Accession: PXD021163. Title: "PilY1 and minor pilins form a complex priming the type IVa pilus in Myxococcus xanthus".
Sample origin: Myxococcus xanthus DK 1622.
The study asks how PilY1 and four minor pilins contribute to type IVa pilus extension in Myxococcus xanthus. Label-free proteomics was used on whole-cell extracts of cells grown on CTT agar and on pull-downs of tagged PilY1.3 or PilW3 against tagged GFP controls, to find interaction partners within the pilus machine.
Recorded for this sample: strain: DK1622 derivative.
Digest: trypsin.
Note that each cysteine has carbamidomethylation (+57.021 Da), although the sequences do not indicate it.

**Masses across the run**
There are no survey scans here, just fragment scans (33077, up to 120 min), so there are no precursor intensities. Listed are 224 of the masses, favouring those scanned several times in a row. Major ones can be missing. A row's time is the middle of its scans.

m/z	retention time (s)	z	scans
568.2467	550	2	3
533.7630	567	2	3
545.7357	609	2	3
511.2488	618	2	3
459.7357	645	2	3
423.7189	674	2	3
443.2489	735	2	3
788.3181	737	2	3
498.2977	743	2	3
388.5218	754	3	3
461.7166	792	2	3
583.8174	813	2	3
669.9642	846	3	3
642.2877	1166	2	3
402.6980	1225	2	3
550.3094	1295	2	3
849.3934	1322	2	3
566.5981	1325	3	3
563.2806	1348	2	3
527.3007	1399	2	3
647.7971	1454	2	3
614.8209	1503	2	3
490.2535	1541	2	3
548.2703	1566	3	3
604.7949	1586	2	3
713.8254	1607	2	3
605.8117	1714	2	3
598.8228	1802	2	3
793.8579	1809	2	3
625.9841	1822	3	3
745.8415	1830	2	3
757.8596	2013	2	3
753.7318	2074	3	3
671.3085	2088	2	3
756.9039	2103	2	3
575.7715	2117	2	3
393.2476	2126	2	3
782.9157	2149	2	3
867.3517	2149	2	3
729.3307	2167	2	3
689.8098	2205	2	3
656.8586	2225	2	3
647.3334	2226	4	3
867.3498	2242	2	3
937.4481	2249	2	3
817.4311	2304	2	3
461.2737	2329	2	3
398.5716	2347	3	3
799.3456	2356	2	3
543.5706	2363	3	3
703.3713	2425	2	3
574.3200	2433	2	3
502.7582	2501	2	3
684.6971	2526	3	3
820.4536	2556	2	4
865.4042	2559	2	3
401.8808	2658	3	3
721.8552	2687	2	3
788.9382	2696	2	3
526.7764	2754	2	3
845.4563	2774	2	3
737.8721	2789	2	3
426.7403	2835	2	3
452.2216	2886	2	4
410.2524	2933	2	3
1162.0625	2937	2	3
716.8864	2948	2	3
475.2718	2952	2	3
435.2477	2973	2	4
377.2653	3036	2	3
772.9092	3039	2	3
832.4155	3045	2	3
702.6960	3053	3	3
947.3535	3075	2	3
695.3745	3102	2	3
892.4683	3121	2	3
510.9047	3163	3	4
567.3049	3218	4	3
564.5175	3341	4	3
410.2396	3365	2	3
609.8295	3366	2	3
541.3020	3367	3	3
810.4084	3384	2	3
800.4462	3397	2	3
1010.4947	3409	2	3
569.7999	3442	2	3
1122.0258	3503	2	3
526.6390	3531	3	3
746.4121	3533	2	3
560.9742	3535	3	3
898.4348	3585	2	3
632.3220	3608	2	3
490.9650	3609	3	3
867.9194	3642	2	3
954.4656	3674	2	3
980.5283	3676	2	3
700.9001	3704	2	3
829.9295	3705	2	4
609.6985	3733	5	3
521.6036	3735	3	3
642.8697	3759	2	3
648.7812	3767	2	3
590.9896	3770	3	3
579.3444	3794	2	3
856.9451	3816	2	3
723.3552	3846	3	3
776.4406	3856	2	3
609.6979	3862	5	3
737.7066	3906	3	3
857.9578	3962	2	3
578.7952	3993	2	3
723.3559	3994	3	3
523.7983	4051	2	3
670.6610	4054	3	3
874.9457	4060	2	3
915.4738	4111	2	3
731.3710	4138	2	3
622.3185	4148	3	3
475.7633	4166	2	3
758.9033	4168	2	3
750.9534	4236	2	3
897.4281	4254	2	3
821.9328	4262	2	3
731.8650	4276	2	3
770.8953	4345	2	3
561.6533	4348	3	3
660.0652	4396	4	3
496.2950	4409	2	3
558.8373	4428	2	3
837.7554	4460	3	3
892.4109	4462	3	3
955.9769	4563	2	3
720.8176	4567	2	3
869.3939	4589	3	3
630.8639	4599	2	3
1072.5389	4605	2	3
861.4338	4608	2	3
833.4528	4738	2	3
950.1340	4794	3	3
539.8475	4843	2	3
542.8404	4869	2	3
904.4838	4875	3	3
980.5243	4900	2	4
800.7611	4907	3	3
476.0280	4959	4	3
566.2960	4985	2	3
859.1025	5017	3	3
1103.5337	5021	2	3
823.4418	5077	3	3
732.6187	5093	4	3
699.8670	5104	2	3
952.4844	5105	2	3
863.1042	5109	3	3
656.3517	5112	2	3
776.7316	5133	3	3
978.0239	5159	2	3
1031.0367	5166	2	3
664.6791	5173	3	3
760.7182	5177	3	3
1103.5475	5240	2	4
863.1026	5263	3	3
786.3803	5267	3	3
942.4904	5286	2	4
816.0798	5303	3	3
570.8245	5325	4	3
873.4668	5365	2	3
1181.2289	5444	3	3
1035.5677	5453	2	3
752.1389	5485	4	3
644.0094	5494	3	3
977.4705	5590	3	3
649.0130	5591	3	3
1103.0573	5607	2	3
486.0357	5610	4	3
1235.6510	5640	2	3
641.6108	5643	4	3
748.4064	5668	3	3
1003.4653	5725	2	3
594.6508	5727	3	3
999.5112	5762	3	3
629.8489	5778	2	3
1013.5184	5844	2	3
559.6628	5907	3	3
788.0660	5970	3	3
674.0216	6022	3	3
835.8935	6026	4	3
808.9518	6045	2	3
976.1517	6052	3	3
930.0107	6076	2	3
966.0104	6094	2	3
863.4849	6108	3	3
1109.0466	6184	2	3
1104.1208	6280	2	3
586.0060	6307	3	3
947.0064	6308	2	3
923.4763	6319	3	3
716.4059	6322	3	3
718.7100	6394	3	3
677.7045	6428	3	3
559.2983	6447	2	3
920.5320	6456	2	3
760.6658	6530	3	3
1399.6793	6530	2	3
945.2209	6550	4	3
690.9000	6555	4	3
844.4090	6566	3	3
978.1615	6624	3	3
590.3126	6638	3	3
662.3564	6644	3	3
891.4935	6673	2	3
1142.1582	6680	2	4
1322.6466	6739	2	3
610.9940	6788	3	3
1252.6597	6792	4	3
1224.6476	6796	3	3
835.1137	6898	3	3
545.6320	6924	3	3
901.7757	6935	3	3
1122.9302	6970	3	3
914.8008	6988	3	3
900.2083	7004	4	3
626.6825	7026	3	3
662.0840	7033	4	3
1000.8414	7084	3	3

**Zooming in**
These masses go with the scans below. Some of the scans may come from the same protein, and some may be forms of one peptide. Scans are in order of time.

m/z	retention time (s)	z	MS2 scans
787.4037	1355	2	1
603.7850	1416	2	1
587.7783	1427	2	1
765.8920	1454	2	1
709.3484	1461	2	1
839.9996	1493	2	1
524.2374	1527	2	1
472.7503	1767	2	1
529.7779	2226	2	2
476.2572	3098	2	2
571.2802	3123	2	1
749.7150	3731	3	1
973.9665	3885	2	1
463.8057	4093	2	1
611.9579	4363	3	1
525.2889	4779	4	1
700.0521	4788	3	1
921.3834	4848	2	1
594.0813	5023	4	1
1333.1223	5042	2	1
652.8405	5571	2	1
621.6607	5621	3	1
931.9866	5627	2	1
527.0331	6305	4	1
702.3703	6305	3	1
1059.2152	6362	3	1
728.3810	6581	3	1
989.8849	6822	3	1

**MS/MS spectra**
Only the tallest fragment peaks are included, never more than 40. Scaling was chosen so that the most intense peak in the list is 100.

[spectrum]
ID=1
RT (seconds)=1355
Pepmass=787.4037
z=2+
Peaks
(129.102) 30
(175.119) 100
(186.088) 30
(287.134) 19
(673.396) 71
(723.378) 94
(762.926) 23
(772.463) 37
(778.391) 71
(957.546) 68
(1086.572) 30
Ion assignments: 175.119 -> y1, 186.088 -> b2, 287.134 -> b3, 673.396 -> y6, 772.463 -> y7, 778.391 -> p-H2O++, 957.546 -> y9, 1086.572 -> y10
Potential peptides:
  ANTSNENAVAEAVKR (prob. 99%)
Protein: Knr4/Smi1-like domain-containing protein (MXAN_1627, Q1DBU4)

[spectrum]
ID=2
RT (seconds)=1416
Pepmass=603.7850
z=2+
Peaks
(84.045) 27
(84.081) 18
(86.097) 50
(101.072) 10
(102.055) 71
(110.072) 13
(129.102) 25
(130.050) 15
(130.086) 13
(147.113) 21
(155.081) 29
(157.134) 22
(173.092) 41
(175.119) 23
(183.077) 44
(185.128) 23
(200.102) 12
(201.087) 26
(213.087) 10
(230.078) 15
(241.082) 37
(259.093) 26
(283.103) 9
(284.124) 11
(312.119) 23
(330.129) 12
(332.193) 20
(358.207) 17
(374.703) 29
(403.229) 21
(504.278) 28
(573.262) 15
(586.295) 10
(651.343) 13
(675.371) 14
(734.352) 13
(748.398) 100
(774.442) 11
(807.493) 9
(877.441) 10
Ion assignments: 84.045 -> immonium E-H2O, 84.081 -> immonium K-NH3, 101.072 -> immonium Q, 102.055 -> a1, 129.102 -> y1-H2O, 130.086 -> y1-NH3, 147.113 -> y1, 173.092 -> a2, 183.077 -> b2-H2O, 201.087 -> b2, 241.082 -> int. EE-H2O, 259.093 -> int. EE, 312.119 -> b3-H2O, 330.129 -> b3, 332.193 -> y3, 374.703 -> y7++, 403.229 -> y4, 504.278 -> y5, 651.343 -> y6, 748.398 -> y7, 877.441 -> y8
Potential peptides:
  EAEEPFTAGQK (prob. 99%)
Protein: Adenylosuccinate lyase (purB, Q1DAL5)

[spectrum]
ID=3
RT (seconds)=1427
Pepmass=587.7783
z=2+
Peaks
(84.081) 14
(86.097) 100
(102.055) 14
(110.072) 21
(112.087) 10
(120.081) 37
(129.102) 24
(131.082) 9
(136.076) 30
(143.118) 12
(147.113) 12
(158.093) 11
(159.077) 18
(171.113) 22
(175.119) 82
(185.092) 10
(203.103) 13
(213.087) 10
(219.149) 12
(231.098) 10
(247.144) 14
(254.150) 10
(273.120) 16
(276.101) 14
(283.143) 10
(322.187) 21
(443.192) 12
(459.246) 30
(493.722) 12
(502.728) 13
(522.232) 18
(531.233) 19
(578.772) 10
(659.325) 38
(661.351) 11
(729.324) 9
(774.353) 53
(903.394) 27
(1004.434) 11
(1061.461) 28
Ion assignments: 86.097 -> immonium L/I, 102.055 -> immonium E, 110.072 -> immonium H, 112.087 -> immonium R-NH3, 120.081 -> immonium F, 131.082 -> int. GT-CO, 143.118 -> a2, 158.093 -> y1-NH3, 159.077 -> int. GT, 171.113 -> b2, 175.119 -> y1, 203.103 -> int. TE-CO, 213.087 -> int. TE-H2O, 231.098 -> int. TE, 254.150 -> b3-H2O, 322.187 -> y2, 443.192 -> y7-H2O++, 459.246 -> y3, 493.722 -> y8-H2O++, 502.728 -> y8++, 522.232 -> y9-H2O++, 531.233 -> y9++, 578.772 -> p-H2O++, 659.325 -> y5, 774.353 -> y6, 903.394 -> y7, 1004.434 -> y8, 1061.461 -> y9
Potential peptides:
  LGTEDAEHFR (prob. 99%)
Protein: Knr4/Smi1-like domain-containing protein (MXAN_1627, Q1DBU4)

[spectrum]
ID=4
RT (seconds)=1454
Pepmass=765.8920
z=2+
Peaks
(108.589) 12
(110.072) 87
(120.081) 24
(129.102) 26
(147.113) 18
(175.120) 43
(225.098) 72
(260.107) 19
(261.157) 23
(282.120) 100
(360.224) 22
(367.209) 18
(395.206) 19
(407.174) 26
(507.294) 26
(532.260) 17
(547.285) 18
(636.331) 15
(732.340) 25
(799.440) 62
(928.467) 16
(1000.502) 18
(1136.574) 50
Ion assignments: 110.072 -> immonium H, 120.081 -> immonium F, 129.102 -> y1-H2O, 147.113 -> y1, 225.098 -> b2, 282.120 -> b3, 367.209 -> a4, 395.206 -> b4, 532.260 -> b5, 732.340 -> b7, 799.440 -> y7, 1136.574 -> y10
Potential peptides:
  SHGIHAEPITFGHK (prob. 90%)
Protein: Adenylosuccinate lyase (purB, Q1DAL5)

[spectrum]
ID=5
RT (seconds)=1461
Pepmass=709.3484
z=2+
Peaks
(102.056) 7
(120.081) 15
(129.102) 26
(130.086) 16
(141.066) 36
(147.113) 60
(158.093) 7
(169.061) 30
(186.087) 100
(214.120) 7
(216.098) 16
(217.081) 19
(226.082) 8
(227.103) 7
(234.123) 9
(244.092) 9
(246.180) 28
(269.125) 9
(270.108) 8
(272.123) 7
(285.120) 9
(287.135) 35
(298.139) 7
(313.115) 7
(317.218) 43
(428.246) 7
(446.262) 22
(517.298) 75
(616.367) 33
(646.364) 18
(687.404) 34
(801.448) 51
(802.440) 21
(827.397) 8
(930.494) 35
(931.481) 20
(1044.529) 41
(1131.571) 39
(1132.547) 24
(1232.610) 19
Relative to scan 1, the neutral mass is about 156.11 Da lighter. Recurring here: that scan's b2 and b3. Shifted by that mass: scan 1's y6 to 517.298 (y5 here), y7 to 616.367 (y6 here), y9 to 801.448 (y8 here).
Ion assignments: 102.056 -> immonium E, 129.102 -> y1-H2O, 130.086 -> y1-NH3, 147.113 -> y1, 158.093 -> a2, 169.061 -> b2-NH3, 186.087 -> b2, 216.098 -> int. NT, 226.082 -> int. NE-H2O, 244.092 -> int. NE, 246.180 -> y2, 269.125 -> b3-H2O, 270.108 -> b3-NH3, 272.123 -> int. AEA, 287.135 -> b3, 317.218 -> y3, 428.246 -> y4-H2O, 446.262 -> y4, 517.298 -> y5, 616.367 -> y6, 687.404 -> y7, 801.448 -> y8, 930.494 -> y9, 1044.529 -> y10, 1131.571 -> y11, 1232.610 -> y12
Potential peptides:
  ANTSNENAVAEAVK (prob. 99%)
Protein: Knr4/Smi1-like domain-containing protein (MXAN_1627, Q1DBU4)

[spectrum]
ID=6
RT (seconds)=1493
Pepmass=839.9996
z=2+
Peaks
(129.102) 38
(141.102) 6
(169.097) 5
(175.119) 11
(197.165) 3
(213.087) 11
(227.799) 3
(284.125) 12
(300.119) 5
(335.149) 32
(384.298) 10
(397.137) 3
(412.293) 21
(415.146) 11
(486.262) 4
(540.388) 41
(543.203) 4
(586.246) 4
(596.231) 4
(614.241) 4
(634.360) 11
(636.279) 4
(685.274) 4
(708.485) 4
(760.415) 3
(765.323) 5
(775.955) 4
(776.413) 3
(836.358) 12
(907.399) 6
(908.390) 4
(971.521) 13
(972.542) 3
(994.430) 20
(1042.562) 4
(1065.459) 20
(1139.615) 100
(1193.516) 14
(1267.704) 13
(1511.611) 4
Ion assignments: 141.102 -> int. PA-CO, 169.097 -> int. PA, 175.119 -> y1, 384.298 -> a4, 412.293 -> b4, 486.262 -> y9++, 540.388 -> b5, 634.360 -> y12++, 708.485 -> b7, 775.955 -> y15++, 971.521 -> y9, 1042.562 -> y10, 1139.615 -> y11, 1267.704 -> y12
Potential peptides:
  KLGLKPAPASSQVVQR (prob. 90%)
Protein: Adenylosuccinate lyase (purB, Q1DAL5)

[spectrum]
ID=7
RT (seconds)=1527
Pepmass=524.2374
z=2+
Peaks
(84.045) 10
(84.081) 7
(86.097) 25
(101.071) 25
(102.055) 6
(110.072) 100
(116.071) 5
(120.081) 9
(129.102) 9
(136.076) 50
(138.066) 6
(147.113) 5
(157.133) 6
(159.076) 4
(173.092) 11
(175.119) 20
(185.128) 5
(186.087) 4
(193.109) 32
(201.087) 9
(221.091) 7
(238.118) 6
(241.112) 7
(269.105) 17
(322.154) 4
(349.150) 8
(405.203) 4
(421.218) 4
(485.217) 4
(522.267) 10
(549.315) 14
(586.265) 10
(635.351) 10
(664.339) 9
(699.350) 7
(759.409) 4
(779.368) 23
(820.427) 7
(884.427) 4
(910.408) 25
Ion assignments: 84.045 -> immonium Q-NH3, 101.071 -> immonium Q, 110.072 -> immonium H, 120.081 -> immonium F, 175.119 -> y1, 241.112 -> a2, 269.105 -> b2, 549.315 -> y4, 664.339 -> y5, 779.368 -> y6, 910.408 -> y7
Potential peptides:
  HMDDVFQR (prob. 99%)
Protein: Adenylosuccinate lyase (purB, Q1DAL5)
Looks chimeric with: YGQLTYM(ox)R (2+, m/z 524.25): 221.091 -> b2, 322.154 -> y2, 349.150 -> b3, 485.217 -> y3, 586.265 -> y4, 699.350 -> y5, 884.427 -> y7

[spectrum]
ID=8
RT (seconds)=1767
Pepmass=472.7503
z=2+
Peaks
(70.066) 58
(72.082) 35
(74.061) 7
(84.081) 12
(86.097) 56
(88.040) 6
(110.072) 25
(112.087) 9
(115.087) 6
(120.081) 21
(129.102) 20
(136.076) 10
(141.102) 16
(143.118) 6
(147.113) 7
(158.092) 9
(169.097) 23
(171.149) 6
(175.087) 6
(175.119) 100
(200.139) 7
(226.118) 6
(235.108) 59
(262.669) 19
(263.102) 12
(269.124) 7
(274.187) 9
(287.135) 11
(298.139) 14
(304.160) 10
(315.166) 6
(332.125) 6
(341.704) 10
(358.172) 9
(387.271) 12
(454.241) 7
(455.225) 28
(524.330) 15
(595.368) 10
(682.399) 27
Ion assignments: 72.082 -> immonium V, 86.097 -> immonium L/I, 88.040 -> a1, 110.072 -> immonium H, 112.087 -> immonium R-NH3, 120.081 -> immonium F, 158.092 -> y1-NH3, 175.119 -> y1, 235.108 -> a2, 262.669 -> y4++, 263.102 -> b2, 274.187 -> y2, 332.125 -> b3-H2O, 341.704 -> y6++, 387.271 -> y3, 524.330 -> y4, 595.368 -> y5, 682.399 -> y6
Potential peptides:
  DFSAHIVR (prob. 99%)
Protein: Knr4/Smi1-like domain-containing protein (MXAN_1627, Q1DBU4)

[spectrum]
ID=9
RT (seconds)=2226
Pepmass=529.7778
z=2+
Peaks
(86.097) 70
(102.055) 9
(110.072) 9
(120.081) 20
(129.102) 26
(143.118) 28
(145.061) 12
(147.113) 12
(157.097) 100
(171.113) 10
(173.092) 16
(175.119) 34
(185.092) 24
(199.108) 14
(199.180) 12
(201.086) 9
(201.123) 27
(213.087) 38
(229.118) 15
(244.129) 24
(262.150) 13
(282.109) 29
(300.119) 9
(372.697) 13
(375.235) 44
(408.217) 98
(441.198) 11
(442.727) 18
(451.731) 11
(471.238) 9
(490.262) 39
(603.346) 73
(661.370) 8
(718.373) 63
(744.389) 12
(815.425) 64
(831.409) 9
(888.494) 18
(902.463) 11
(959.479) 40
Ion assignments: 86.097 -> immonium L/I, 129.102 -> a2, 145.061 -> int. GS, 157.097 -> b2, 175.119 -> y1, 185.092 -> int. SP, 201.123 -> int. LS, 213.087 -> int. PD, 229.118 -> int. DL, 244.129 -> b3, 262.150 -> y2, 282.109 -> int. SPD-H2O, 300.119 -> int. SPD, 375.235 -> y3, 408.217 -> y7++, 441.198 -> int. PDLD, 442.727 -> y8-H2O++, 451.731 -> y8++, 471.238 -> y9-H2O++, 490.262 -> y4, 603.346 -> y5, 718.373 -> y6, 815.425 -> y7, 902.463 -> y8, 959.479 -> y9
Potential peptides:
  VGSPDLDLSR (prob. 99%)
Protein: Iron ABC transporter, periplasmic iron-binding protein (MXAN_0770, Q1DE87)

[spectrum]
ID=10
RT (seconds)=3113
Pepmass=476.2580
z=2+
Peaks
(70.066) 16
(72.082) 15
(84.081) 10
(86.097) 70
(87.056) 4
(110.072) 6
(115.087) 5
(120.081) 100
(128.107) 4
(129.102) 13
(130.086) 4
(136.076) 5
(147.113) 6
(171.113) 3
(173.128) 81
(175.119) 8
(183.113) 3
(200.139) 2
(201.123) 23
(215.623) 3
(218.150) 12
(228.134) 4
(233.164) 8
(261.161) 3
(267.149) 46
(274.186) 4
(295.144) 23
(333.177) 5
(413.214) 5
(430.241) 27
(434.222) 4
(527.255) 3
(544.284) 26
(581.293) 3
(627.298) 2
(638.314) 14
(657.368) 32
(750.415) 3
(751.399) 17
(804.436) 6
Ion assignments: 84.081 -> immonium K-NH3, 86.097 -> immonium L/I, 120.081 -> immonium F, 129.102 -> y1-H2O, 130.086 -> y1-NH3, 147.113 -> y1, 171.113 -> int. LG, 173.128 -> a2, 183.113 -> b2-H2O, 200.139 -> y2-H2O, 201.123 -> b2, 218.150 -> y2, 333.177 -> y3, 434.222 -> y4, 581.293 -> y5, 638.314 -> y6, 751.399 -> y7
Potential peptides:
  SILGFTDAK (prob. 90%)
Protein: Iron ABC transporter, periplasmic iron-binding protein (MXAN_0770, Q1DE87)
Looks chimeric with: FFINPTGR (2+, m/z 476.26): 175.119 -> y1, 295.144 -> b2, 430.241 -> y4, 544.284 -> y5, 657.368 -> y6, 804.436 -> y7

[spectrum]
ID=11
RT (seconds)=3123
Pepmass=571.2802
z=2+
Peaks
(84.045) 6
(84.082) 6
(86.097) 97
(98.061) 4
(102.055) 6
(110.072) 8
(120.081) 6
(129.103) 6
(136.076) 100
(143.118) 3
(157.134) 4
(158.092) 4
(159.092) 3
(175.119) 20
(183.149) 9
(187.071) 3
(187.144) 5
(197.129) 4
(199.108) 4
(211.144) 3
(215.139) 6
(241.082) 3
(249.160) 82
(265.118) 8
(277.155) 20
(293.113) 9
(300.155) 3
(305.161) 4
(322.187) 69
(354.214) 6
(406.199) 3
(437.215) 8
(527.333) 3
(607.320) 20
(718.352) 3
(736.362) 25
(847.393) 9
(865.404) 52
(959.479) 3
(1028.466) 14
Ion assignments: 84.045 -> immonium E-H2O, 86.097 -> immonium L/I, 102.055 -> immonium E, 120.081 -> immonium F, 136.076 -> immonium Y, 158.092 -> y1-NH3, 175.119 -> y1, 187.071 -> int. EG, 249.160 -> a2, 265.118 -> int. YE-CO, 277.155 -> b2, 293.113 -> int. YE, 300.155 -> int. EGL, 305.161 -> y2-NH3, 322.187 -> y2, 406.199 -> b3, 437.215 -> y3, 607.320 -> y5, 718.352 -> y6-H2O, 736.362 -> y6, 847.393 -> y7-H2O, 865.404 -> y7, 1028.466 -> y8
Potential peptides:
  LYEEGLDFR (prob. 99%)
Protein: Adenylosuccinate lyase (purB, Q1DAL5)

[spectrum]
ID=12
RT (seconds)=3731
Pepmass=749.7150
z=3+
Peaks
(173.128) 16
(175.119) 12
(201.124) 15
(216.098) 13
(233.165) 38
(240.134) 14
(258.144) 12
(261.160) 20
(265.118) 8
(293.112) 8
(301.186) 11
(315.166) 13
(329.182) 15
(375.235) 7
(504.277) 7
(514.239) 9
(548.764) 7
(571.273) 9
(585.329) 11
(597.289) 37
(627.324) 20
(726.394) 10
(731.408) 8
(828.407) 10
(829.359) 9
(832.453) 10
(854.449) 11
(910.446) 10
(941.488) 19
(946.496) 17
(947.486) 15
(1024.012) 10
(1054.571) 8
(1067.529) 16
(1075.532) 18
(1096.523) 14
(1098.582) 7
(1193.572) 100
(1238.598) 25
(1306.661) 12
Ion assignments: 173.128 -> a2, 175.119 -> y1, 201.124 -> b2, 216.098 -> int. SGA, 240.134 -> b3-H2O, 258.144 -> b3, 301.186 -> a4, 315.166 -> int. SGAV, 329.182 -> b4, 548.764 -> y9++, 571.273 -> y4, 597.289 -> y10++, 829.359 -> y6, 910.446 -> y16++, 941.488 -> b10, 1024.012 -> y19++, 1054.571 -> b11, 1067.529 -> y20++, 1096.523 -> y9, 1193.572 -> y10, 1306.661 -> y11
Potential peptides:
  ISGAVGTFAHLPPAVEEHVCR (prob. 99%)
Protein: Adenylosuccinate lyase (purB, Q1DAL5)

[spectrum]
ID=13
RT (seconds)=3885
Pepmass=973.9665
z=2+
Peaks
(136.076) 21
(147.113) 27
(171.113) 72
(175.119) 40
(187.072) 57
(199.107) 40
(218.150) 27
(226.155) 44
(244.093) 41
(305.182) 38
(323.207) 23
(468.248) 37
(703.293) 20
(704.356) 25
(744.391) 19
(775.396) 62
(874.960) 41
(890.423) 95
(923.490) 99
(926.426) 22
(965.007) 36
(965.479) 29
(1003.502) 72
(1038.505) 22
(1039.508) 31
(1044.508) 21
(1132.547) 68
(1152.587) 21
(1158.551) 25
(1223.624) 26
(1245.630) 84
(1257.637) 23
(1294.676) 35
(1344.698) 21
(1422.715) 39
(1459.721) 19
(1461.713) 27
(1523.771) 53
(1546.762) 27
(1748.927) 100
Ion assignments: 136.076 -> immonium Y, 147.113 -> y1, 187.072 -> b2, 218.150 -> y2, 244.093 -> int. DAG, 305.182 -> y3, 468.248 -> y4, 744.391 -> y6, 890.423 -> y7-NH3, 1044.508 -> y8, 1158.551 -> y9, 1257.637 -> y10, 1461.713 -> y12
Potential peptides:
  GEIDAGFVNHYYLYSAK (prob. 99%)
Protein: Iron ABC transporter, periplasmic iron-binding protein (MXAN_0770, Q1DE87)

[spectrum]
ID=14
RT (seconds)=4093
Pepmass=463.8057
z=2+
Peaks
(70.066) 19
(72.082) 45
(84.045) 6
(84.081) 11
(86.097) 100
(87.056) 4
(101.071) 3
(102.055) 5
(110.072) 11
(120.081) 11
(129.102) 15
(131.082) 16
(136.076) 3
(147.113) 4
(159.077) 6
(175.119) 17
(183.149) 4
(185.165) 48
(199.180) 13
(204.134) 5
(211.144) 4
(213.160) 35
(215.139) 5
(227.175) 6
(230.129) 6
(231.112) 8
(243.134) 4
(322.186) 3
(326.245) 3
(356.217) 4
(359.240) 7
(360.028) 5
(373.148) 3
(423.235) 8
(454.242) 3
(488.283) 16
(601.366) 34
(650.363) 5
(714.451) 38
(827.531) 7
Ion assignments: 72.082 -> immonium V, 84.045 -> immonium E-H2O, 86.097 -> immonium L/I, 102.055 -> immonium E, 175.119 -> y1, 185.165 -> a2, 199.180 -> int. LI-CO, 213.160 -> b2, 215.139 -> int. LE-CO, 227.175 -> int. LI, 243.134 -> int. LE, 326.245 -> b3, 356.217 -> int. ILE, 359.240 -> y3, 488.283 -> y4, 601.366 -> y5, 714.451 -> y6, 827.531 -> y7
Potential peptides:
  VLILEIAR (prob. 99%)
Protein: a variant or close relative of Adenylosuccinate lyase (purB, Q1DAL5)

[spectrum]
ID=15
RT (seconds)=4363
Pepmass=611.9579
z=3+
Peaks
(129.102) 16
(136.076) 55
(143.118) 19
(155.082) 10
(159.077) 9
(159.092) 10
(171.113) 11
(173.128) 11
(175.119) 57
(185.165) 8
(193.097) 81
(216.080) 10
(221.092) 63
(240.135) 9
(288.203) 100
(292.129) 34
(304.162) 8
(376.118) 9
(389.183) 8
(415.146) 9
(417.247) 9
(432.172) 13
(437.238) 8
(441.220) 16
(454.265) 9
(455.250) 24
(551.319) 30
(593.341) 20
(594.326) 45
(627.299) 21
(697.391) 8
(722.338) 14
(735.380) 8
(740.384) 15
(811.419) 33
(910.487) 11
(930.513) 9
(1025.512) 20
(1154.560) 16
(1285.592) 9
Ion assignments: 136.076 -> immonium Y, 143.118 -> int. AV-CO, 159.077 -> int. SA, 159.092 -> immonium W, 171.113 -> int. AV, 175.119 -> y1, 193.097 -> a2, 221.092 -> b2, 292.129 -> b3, 304.162 -> y2, 376.118 -> int. MED, 389.183 -> int. VSAM, 441.220 -> y3, 627.299 -> y4, 722.338 -> y12++, 740.384 -> y5, 811.419 -> y6, 910.487 -> y7, 1025.512 -> y8, 1154.560 -> y9, 1285.592 -> y10
Potential peptides:
  GYAVSAMEDVALWHER (prob. 99%)
Protein: Adenylosuccinate lyase (purB, Q1DAL5)

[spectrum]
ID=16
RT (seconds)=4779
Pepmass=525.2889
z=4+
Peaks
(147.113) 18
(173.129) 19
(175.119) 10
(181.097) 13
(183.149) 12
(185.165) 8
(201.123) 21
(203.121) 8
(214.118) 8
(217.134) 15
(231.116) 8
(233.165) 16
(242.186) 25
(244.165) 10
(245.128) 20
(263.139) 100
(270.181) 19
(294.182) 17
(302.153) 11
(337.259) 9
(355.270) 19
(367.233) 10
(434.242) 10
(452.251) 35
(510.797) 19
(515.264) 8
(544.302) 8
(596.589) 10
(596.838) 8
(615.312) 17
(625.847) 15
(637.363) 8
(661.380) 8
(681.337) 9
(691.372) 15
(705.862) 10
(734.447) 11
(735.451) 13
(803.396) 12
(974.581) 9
Ion assignments: 147.113 -> y1, 242.186 -> b2, 294.182 -> y2, 337.259 -> b3-H2O, 355.270 -> b3, 434.242 -> y4-H2O, 452.251 -> y4, 615.312 -> y5, 681.337 -> int. PPSYVH, 803.396 -> y7
Potential peptides:
  LKLPPSYVHFISTYGTFK (prob. 90%)
Protein: Knr4/Smi1-like domain-containing protein (MXAN_1627, Q1DBU4)

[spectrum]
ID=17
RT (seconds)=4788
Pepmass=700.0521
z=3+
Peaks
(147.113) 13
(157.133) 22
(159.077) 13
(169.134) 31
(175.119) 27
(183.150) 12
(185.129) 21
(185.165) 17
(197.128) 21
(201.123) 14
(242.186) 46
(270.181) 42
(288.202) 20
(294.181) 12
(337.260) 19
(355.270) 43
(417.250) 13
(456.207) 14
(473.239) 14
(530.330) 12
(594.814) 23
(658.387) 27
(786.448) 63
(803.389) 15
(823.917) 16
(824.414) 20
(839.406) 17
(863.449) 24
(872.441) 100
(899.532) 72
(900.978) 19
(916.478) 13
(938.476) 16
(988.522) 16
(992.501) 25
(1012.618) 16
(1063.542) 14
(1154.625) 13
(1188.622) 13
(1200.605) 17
The same neutral mass as scan 16, in a different charge state and at about the same time. The peaks in common include that scan's b2, b3, y1, y2 and y7.
Ion assignments: 147.113 -> y1, 169.134 -> b3-H2O++, 242.186 -> b2, 294.181 -> y2, 337.260 -> b3-H2O, 355.270 -> b3, 803.389 -> y7, 823.917 -> y14++, 824.414 -> y14++ M+1, 872.441 -> y15++, 916.478 -> y8, 1063.542 -> y9, 1200.605 -> y10
Potential peptides:
  LKLPPSYVHFISTYGTFK (prob. 99%)
Protein: Knr4/Smi1-like domain-containing protein (MXAN_1627, Q1DBU4)

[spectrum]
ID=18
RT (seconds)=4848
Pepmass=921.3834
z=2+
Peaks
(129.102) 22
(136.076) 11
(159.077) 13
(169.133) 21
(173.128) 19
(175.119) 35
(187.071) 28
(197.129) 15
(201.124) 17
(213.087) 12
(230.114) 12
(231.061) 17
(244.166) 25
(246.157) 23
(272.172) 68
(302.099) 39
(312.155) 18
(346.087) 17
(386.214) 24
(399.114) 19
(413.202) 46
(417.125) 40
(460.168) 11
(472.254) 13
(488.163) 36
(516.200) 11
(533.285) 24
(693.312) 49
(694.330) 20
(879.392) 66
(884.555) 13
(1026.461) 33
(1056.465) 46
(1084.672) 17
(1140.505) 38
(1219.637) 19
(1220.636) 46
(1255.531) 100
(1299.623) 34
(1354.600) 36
Ion assignments: 159.077 -> a2, 175.119 -> y1, 187.071 -> b2, 231.061 -> int. DD, 272.172 -> y2, 302.099 -> b3, 346.087 -> int. DDD, 386.214 -> y3, 399.114 -> b4-H2O, 417.125 -> b4, 460.168 -> a5, 488.163 -> b5, 533.285 -> y4, 693.312 -> y5, 879.392 -> y6, 1026.461 -> y7, 1140.505 -> y8, 1255.531 -> y9, 1354.600 -> y10
Potential peptides:
  ADDDAVDNFWCFNPR (prob. 99%)
Protein: Knr4/Smi1-like domain-containing protein (MXAN_1627, Q1DBU4)

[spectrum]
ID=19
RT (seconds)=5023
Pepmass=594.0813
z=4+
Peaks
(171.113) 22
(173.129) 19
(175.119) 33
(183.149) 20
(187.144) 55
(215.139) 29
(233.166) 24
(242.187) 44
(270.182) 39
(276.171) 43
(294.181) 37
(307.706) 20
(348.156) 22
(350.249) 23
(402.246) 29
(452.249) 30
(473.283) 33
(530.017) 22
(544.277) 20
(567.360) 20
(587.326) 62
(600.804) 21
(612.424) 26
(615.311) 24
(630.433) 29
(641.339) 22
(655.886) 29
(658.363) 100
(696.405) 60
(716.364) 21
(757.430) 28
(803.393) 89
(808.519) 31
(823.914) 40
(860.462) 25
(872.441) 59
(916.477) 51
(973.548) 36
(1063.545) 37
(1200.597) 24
Relative to scan 17, the neutral mass is about 275.16 Da heavier. The peaks in common include scan 17's y2, y7, y8, y9, y10, y14++ and y15++. Moved by the same mass: that scan's b3 to 630.433 (b5 here).
Ion assignments: 242.187 -> int. KL, 276.171 -> b2, 294.181 -> y2, 348.156 -> int. PSY, 452.249 -> y4, 544.277 -> int. PPSYV, 600.804 -> y10++, 612.424 -> b5-H2O, 615.311 -> y5, 630.433 -> b5, 641.339 -> y11-H2O++, 655.886 -> b11++, 716.364 -> y6, 803.393 -> y7, 823.914 -> y14++, 872.441 -> y15++, 916.477 -> y8, 1063.545 -> y9, 1200.597 -> y10
Potential peptides:
  FKLKLPPSYVHFISTYGTFK (prob. 99%)
Protein: Knr4/Smi1-like domain-containing protein (MXAN_1627, Q1DBU4)

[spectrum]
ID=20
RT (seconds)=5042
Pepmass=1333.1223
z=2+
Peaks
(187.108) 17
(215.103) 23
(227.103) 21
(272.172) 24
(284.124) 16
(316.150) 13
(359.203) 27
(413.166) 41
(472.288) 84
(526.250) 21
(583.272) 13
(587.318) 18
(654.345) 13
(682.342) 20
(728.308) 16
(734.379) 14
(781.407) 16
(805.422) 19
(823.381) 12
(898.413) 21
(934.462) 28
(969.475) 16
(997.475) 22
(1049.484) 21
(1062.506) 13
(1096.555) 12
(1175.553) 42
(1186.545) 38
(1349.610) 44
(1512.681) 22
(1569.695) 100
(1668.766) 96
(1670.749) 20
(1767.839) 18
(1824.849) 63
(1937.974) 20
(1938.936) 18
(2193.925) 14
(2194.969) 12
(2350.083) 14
Ion assignments: 187.108 -> a2, 215.103 -> b2, 227.103 -> int. PE, 272.172 -> y2, 284.124 -> int. PEG, 316.150 -> b3, 359.203 -> y3, 413.166 -> int. PEGE, 472.288 -> y4, 526.250 -> int. PEGEL, 583.272 -> int. PEGELG, 587.318 -> y5, 728.308 -> b7, 734.379 -> y6, 805.422 -> y7, 823.381 -> b8-H2O, 898.413 -> b9, 934.462 -> y8, 969.475 -> y17++, 997.475 -> b10, 1049.484 -> y9, 1062.506 -> y19++, 1096.555 -> b11, 1175.553 -> y21++, 1186.545 -> y10, 1349.610 -> y11, 1512.681 -> y12, 1569.695 -> y13, 1668.766 -> y14, 1767.839 -> y15, 1824.849 -> y16, 2193.925 -> b20, 2350.083 -> y21
Potential peptides:
  DVTPEGELGVVGYYHDEAFDLSPR (prob. 99%)
Protein: Knr4/Smi1-like domain-containing protein (MXAN_1627, Q1DBU4)

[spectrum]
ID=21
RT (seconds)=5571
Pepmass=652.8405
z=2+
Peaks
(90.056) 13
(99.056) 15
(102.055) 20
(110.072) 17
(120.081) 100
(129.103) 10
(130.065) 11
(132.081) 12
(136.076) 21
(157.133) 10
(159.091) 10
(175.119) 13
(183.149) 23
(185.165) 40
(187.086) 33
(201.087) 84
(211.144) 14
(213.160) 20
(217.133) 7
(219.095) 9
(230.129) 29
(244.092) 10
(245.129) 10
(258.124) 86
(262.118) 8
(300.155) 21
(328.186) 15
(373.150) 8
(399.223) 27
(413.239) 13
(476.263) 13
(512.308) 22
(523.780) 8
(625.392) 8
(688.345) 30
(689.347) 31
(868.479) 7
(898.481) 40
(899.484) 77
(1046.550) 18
Ion assignments: 90.056 -> y1, 102.055 -> immonium E, 120.081 -> immonium F, 185.165 -> a2, 201.087 -> y2-H2O, 213.160 -> b2, 219.095 -> y2, 300.155 -> int. IDA, 328.186 -> b3, 399.223 -> b4, 413.239 -> int. IDAL, 512.308 -> b5, 625.392 -> b6, 868.479 -> b8
Potential peptides:
  VIDALIENFAEA (prob. 99%)
Protein: Knr4/Smi1-like domain-containing protein (MXAN_1627, Q1DBU4)

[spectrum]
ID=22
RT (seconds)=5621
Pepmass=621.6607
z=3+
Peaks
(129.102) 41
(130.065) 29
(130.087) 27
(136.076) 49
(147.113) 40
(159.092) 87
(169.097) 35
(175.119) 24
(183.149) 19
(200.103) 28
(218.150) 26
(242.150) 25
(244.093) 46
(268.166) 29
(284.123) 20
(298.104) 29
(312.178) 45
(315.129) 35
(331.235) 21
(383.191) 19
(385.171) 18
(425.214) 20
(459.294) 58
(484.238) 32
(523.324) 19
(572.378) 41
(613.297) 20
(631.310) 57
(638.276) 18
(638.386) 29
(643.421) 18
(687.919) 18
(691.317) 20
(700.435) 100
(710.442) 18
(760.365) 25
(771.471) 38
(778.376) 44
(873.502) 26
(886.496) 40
Ion assignments: 129.102 -> y1-H2O, 130.087 -> y1-NH3, 147.113 -> y1, 169.097 -> int. PA, 200.103 -> int. AQ, 218.150 -> y2, 242.150 -> a3, 244.093 -> int. QD, 284.123 -> int. PAD, 315.129 -> int. AQD, 331.235 -> y3, 383.191 -> int. PADV, 385.171 -> b4, 459.294 -> y5, 484.238 -> b5, 572.378 -> y6, 613.297 -> b6-H2O, 631.310 -> b6, 643.421 -> y7, 700.435 -> y8, 760.365 -> b7-H2O, 771.471 -> y9, 778.376 -> b7, 886.496 -> y10
Potential peptides:
  TPADVFFAQDAGALGALAK (prob. 99%)
Protein: Iron ABC transporter, periplasmic iron-binding protein (MXAN_0770, Q1DE87)

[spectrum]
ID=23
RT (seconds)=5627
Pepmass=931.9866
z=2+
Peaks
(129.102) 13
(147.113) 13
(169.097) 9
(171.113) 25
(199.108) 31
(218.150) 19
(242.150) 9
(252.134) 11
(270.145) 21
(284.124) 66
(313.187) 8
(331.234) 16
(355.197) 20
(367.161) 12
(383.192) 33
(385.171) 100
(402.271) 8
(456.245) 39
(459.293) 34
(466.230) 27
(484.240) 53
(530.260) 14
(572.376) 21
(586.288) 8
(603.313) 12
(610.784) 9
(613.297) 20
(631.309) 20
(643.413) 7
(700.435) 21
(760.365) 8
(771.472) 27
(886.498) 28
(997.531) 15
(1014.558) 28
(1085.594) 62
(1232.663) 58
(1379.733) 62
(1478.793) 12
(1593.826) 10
Same neutral mass as scan 22, in a different charge state and at about the same time. Recurring here: that scan's y2, y3, y5, y6, y7, y8, y9 and y10.
Ion assignments: 129.102 -> y1-H2O, 147.113 -> y1, 169.097 -> int. PA, 171.113 -> a2, 199.108 -> b2, 218.150 -> y2, 242.150 -> a3, 252.134 -> b3-H2O, 270.145 -> b3, 284.124 -> int. PAD, 313.187 -> int. AGAL, 331.234 -> y3, 367.161 -> b4-H2O, 383.192 -> int. PADV, 385.171 -> b4, 402.271 -> y4, 456.245 -> a5, 459.293 -> y5, 466.230 -> b5-H2O, 484.240 -> b5, 530.260 -> int. PADVF, 572.376 -> y6, 603.313 -> a6, 613.297 -> b6-H2O, 631.309 -> b6, 643.413 -> y7, 700.435 -> y8, 760.365 -> b7-H2O, 771.472 -> y9, 886.498 -> y10, 997.531 -> y11-NH3, 1014.558 -> y11, 1085.594 -> y12, 1232.663 -> y13, 1379.733 -> y14, 1478.793 -> y15, 1593.826 -> y16
Potential peptides:
  TPADVFFAQDAGALGALAK (prob. 99%)
Protein: Iron ABC transporter, periplasmic iron-binding protein (MXAN_0770, Q1DE87)

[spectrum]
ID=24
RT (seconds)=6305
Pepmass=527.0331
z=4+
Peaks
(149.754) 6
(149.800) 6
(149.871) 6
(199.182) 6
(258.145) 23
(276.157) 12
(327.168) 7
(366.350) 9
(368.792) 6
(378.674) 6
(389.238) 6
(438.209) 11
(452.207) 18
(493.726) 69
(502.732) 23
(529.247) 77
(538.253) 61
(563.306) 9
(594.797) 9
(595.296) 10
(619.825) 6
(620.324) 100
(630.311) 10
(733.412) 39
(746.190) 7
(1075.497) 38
Ion assignments: 258.145 -> y2-H2O, 276.157 -> y2, 378.674 -> b6++, 389.238 -> y3, 452.207 -> b7++, 493.726 -> b8-H2O++, 502.732 -> b8++, 529.247 -> b9-H2O++, 538.253 -> b9++, 563.306 -> y5, 594.797 -> b10++, 595.296 -> b10++ M+1, 620.324 -> y6, 630.311 -> b11++, 733.412 -> y7, 1075.497 -> b9
Potential peptides:
  DRHAEFFTALALLGSSIEK (prob. 99%)
Protein: Adenylosuccinate lyase (purB, Q1DAL5)

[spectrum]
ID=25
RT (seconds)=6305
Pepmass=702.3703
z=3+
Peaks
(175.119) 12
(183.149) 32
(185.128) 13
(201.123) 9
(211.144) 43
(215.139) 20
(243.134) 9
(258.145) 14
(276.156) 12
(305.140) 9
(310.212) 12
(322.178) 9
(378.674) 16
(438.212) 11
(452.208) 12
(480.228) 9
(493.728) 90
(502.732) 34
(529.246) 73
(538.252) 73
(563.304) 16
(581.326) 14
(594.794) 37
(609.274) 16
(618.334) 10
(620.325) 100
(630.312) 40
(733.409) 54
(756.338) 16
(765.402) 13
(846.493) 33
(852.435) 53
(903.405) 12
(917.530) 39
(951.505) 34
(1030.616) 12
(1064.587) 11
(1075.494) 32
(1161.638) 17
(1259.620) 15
The same neutral mass as scan 24, in a different charge state and at about the same time. Recurring here: that scan's b9, b9++, b10++, b11++, y2, y5, y6 and y7.
Ion assignments: 185.128 -> int. AL, 201.123 -> int. SI, 215.139 -> int. IE-CO, 243.134 -> int. IE, 258.145 -> y2-H2O, 276.156 -> y2, 305.140 -> b5++, 378.674 -> b6++, 452.208 -> b7++, 480.228 -> b4, 493.728 -> b8-H2O++, 502.732 -> b8++, 529.246 -> b9-H2O++, 538.252 -> b9++, 563.304 -> y5, 594.794 -> b10++, 609.274 -> b5, 620.325 -> y6, 630.312 -> b11++, 733.409 -> y7, 756.338 -> b6, 846.493 -> y8, 903.405 -> b7, 917.530 -> y9, 1030.616 -> y10, 1075.494 -> b9, 1259.620 -> b11
Potential peptides:
  DRHAEFFTALALLGSSIEK (prob. 99%)
Protein: Adenylosuccinate lyase (purB, Q1DAL5)

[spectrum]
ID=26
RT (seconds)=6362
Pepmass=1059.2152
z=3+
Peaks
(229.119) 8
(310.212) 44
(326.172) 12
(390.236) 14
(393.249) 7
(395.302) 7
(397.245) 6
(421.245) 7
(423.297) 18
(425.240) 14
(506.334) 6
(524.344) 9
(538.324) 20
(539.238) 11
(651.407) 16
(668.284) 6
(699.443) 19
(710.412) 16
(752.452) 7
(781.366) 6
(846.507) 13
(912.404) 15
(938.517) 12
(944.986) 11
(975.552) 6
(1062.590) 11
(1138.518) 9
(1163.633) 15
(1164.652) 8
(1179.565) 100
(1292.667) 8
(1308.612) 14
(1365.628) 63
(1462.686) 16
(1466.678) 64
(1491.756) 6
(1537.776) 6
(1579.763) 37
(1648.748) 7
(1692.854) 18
Ion assignments: 390.236 -> y4, 699.443 -> y7, 846.507 -> y8, 975.552 -> y9, 1062.590 -> y10, 1163.633 -> y11, 1292.667 -> y12, 1491.756 -> y14, 1537.776 -> b14
Potential peptides:
  KLAAYLLDADAQTYFAQETSEFPLVSGVK (prob. 90%)
Protein: Iron ABC transporter, periplasmic iron-binding protein (MXAN_0770, Q1DE87)

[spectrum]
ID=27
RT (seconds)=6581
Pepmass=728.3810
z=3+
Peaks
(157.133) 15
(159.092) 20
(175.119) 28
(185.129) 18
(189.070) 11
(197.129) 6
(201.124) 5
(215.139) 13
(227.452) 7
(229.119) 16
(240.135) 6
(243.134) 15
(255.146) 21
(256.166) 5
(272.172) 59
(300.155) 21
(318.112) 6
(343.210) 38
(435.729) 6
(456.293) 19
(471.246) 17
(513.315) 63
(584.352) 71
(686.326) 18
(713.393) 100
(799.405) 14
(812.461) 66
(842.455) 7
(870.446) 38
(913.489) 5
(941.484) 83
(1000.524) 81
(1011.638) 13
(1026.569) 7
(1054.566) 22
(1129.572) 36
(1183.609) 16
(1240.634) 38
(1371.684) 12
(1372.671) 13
Ion assignments: 157.133 -> int. LA-CO, 159.092 -> immonium W, 175.119 -> y1, 185.129 -> int. LA, 189.070 -> int. GM, 201.124 -> int. VE-CO, 215.139 -> int. EL-CO, 229.119 -> int. VE, 243.134 -> int. EL, 255.146 -> y2-NH3, 256.166 -> int. LAA, 272.172 -> y2, 300.155 -> int. LEG, 318.112 -> int. EGM, 343.210 -> y3, 435.729 -> b7++, 456.293 -> y4, 471.246 -> b8++, 513.315 -> y5, 584.352 -> y6, 686.326 -> b5, 713.393 -> y7, 799.405 -> b6, 812.461 -> y8, 842.455 -> a7, 870.446 -> b7, 913.489 -> a8, 941.484 -> b8, 1000.524 -> y10, 1026.569 -> a9, 1054.566 -> b9, 1129.572 -> y11, 1183.609 -> b10, 1240.634 -> b11, 1371.684 -> b12
Potential peptides:
  WRDVELAALEGMVEAGLAPR (prob. 99%)
Protein: Adenylosuccinate lyase (purB, Q1DAL5)

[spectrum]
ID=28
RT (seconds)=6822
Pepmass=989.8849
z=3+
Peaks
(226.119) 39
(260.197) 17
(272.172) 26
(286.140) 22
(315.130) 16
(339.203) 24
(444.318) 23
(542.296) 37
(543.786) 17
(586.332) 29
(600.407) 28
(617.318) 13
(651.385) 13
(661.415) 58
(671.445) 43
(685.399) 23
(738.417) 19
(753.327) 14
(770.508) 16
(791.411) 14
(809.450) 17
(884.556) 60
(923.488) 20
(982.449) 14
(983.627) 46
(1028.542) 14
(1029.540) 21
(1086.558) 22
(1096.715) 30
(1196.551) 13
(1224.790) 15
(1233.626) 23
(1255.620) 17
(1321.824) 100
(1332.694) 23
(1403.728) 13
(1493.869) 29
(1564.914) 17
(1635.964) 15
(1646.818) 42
Ion assignments: 226.119 -> b2-NH3, 260.197 -> y2, 315.130 -> int. AAGD, 339.203 -> int. PGAL, 444.318 -> y4, 542.296 -> b5, 543.786 -> b10++, 600.407 -> y6, 617.318 -> b11++, 661.415 -> y14++, 671.445 -> y7, 738.417 -> b7, 770.508 -> y8, 809.450 -> b8, 884.556 -> y9, 923.488 -> b9, 983.627 -> y10, 1086.558 -> b10, 1096.715 -> y11, 1233.626 -> b11, 1321.824 -> y14, 1332.694 -> b12, 1403.728 -> b13, 1493.869 -> y16, 1564.914 -> y17, 1646.818 -> b16
Potential peptides:
  NKADLPVANYFVAAGDPGALVNVAGVAILK (prob. 99%)
Protein: Iron ABC transporter, periplasmic iron-binding protein (MXAN_0770, Q1DE87)

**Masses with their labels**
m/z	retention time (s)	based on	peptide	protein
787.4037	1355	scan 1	ANTSNENAVAEAVKR	Knr4/Smi1-like domain-containing protein (Q1DBU4)
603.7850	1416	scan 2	EAEEPFTAGQK	purB
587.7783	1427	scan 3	LGTEDAEHFR	Knr4/Smi1-like domain-containing protein (Q1DBU4)
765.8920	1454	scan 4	SHGIHAEPITFGHK	purB
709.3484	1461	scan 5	ANTSNENAVAEAVK	Knr4/Smi1-like domain-containing protein (Q1DBU4)
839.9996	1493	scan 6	KLGLKPAPASSQVVQR	purB
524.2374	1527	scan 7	HMDDVFQR	purB
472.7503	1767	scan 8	DFSAHIVR	Knr4/Smi1-like domain-containing protein (Q1DBU4)
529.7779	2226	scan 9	VGSPDLDLSR	Iron ABC transporter, periplasmic iron-binding protein (Q1DE87)
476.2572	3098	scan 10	SILGFTDAK	Iron ABC transporter, periplasmic iron-binding protein (Q1DE87)
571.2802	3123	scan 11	LYEEGLDFR	purB
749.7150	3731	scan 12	ISGAVGTFAHLPPAVEEHVCR	purB
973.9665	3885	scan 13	GEIDAGFVNHYYLYSAK	Iron ABC transporter, periplasmic iron-binding protein (Q1DE87)
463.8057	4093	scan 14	VLILEIAR	a variant or close relative of purB
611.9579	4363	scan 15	GYAVSAMEDVALWHER	purB
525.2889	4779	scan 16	LKLPPSYVHFISTYGTFK	Knr4/Smi1-like domain-containing protein (Q1DBU4)
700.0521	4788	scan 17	LKLPPSYVHFISTYGTFK	Knr4/Smi1-like domain-containing protein (Q1DBU4)
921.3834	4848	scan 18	ADDDAVDNFWCFNPR	Knr4/Smi1-like domain-containing protein (Q1DBU4)
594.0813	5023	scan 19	FKLKLPPSYVHFISTYGTFK	Knr4/Smi1-like domain-containing protein (Q1DBU4)
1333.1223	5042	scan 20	DVTPEGELGVVGYYHDEAFDLSPR	Knr4/Smi1-like domain-containing protein (Q1DBU4)
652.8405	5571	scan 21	VIDALIENFAEA	Knr4/Smi1-like domain-containing protein (Q1DBU4)
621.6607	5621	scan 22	TPADVFFAQDAGALGALAK	Iron ABC transporter, periplasmic iron-binding protein (Q1DE87)
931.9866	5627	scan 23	TPADVFFAQDAGALGALAK	Iron ABC transporter, periplasmic iron-binding protein (Q1DE87)
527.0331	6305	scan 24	DRHAEFFTALALLGSSIEK	purB
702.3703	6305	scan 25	DRHAEFFTALALLGSSIEK	purB
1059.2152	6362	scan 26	KLAAYLLDADAQTYFAQETSEFPLVSGVK	Iron ABC transporter, periplasmic iron-binding protein (Q1DE87)
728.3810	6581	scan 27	WRDVELAALEGMVEAGLAPR	purB
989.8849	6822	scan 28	NKADLPVANYFVAAGDPGALVNVAGVAILK	Iron ABC transporter, periplasmic iron-binding protein (Q1DE87)

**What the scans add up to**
- Scans 1, 3, 5, 8, 16, 17, 18, 19, 20 and 21: 9 peptides of Knr4/Smi1-like domain-containing protein (MXAN_1627, Q1DBU4). These scans cover residues 2-16, 47-66 and 114-182 of its 182 residues.
- Scans 2, 4, 6, 7, 11, 12, 14, 15, 24, 25 and 27: 10 peptides of Adenylosuccinate lyase (purB, Q1DAL5) or of its close relatives.
- Scans 9, 10, 13, 22, 23, 26 and 28: 6 peptides of Iron ABC transporter, periplasmic iron-binding protein (MXAN_0770, Q1DE87). These scans cover residues 70-88, 139-147, 205-221, 223-252, 262-290 and 301-310 of its 327 residues.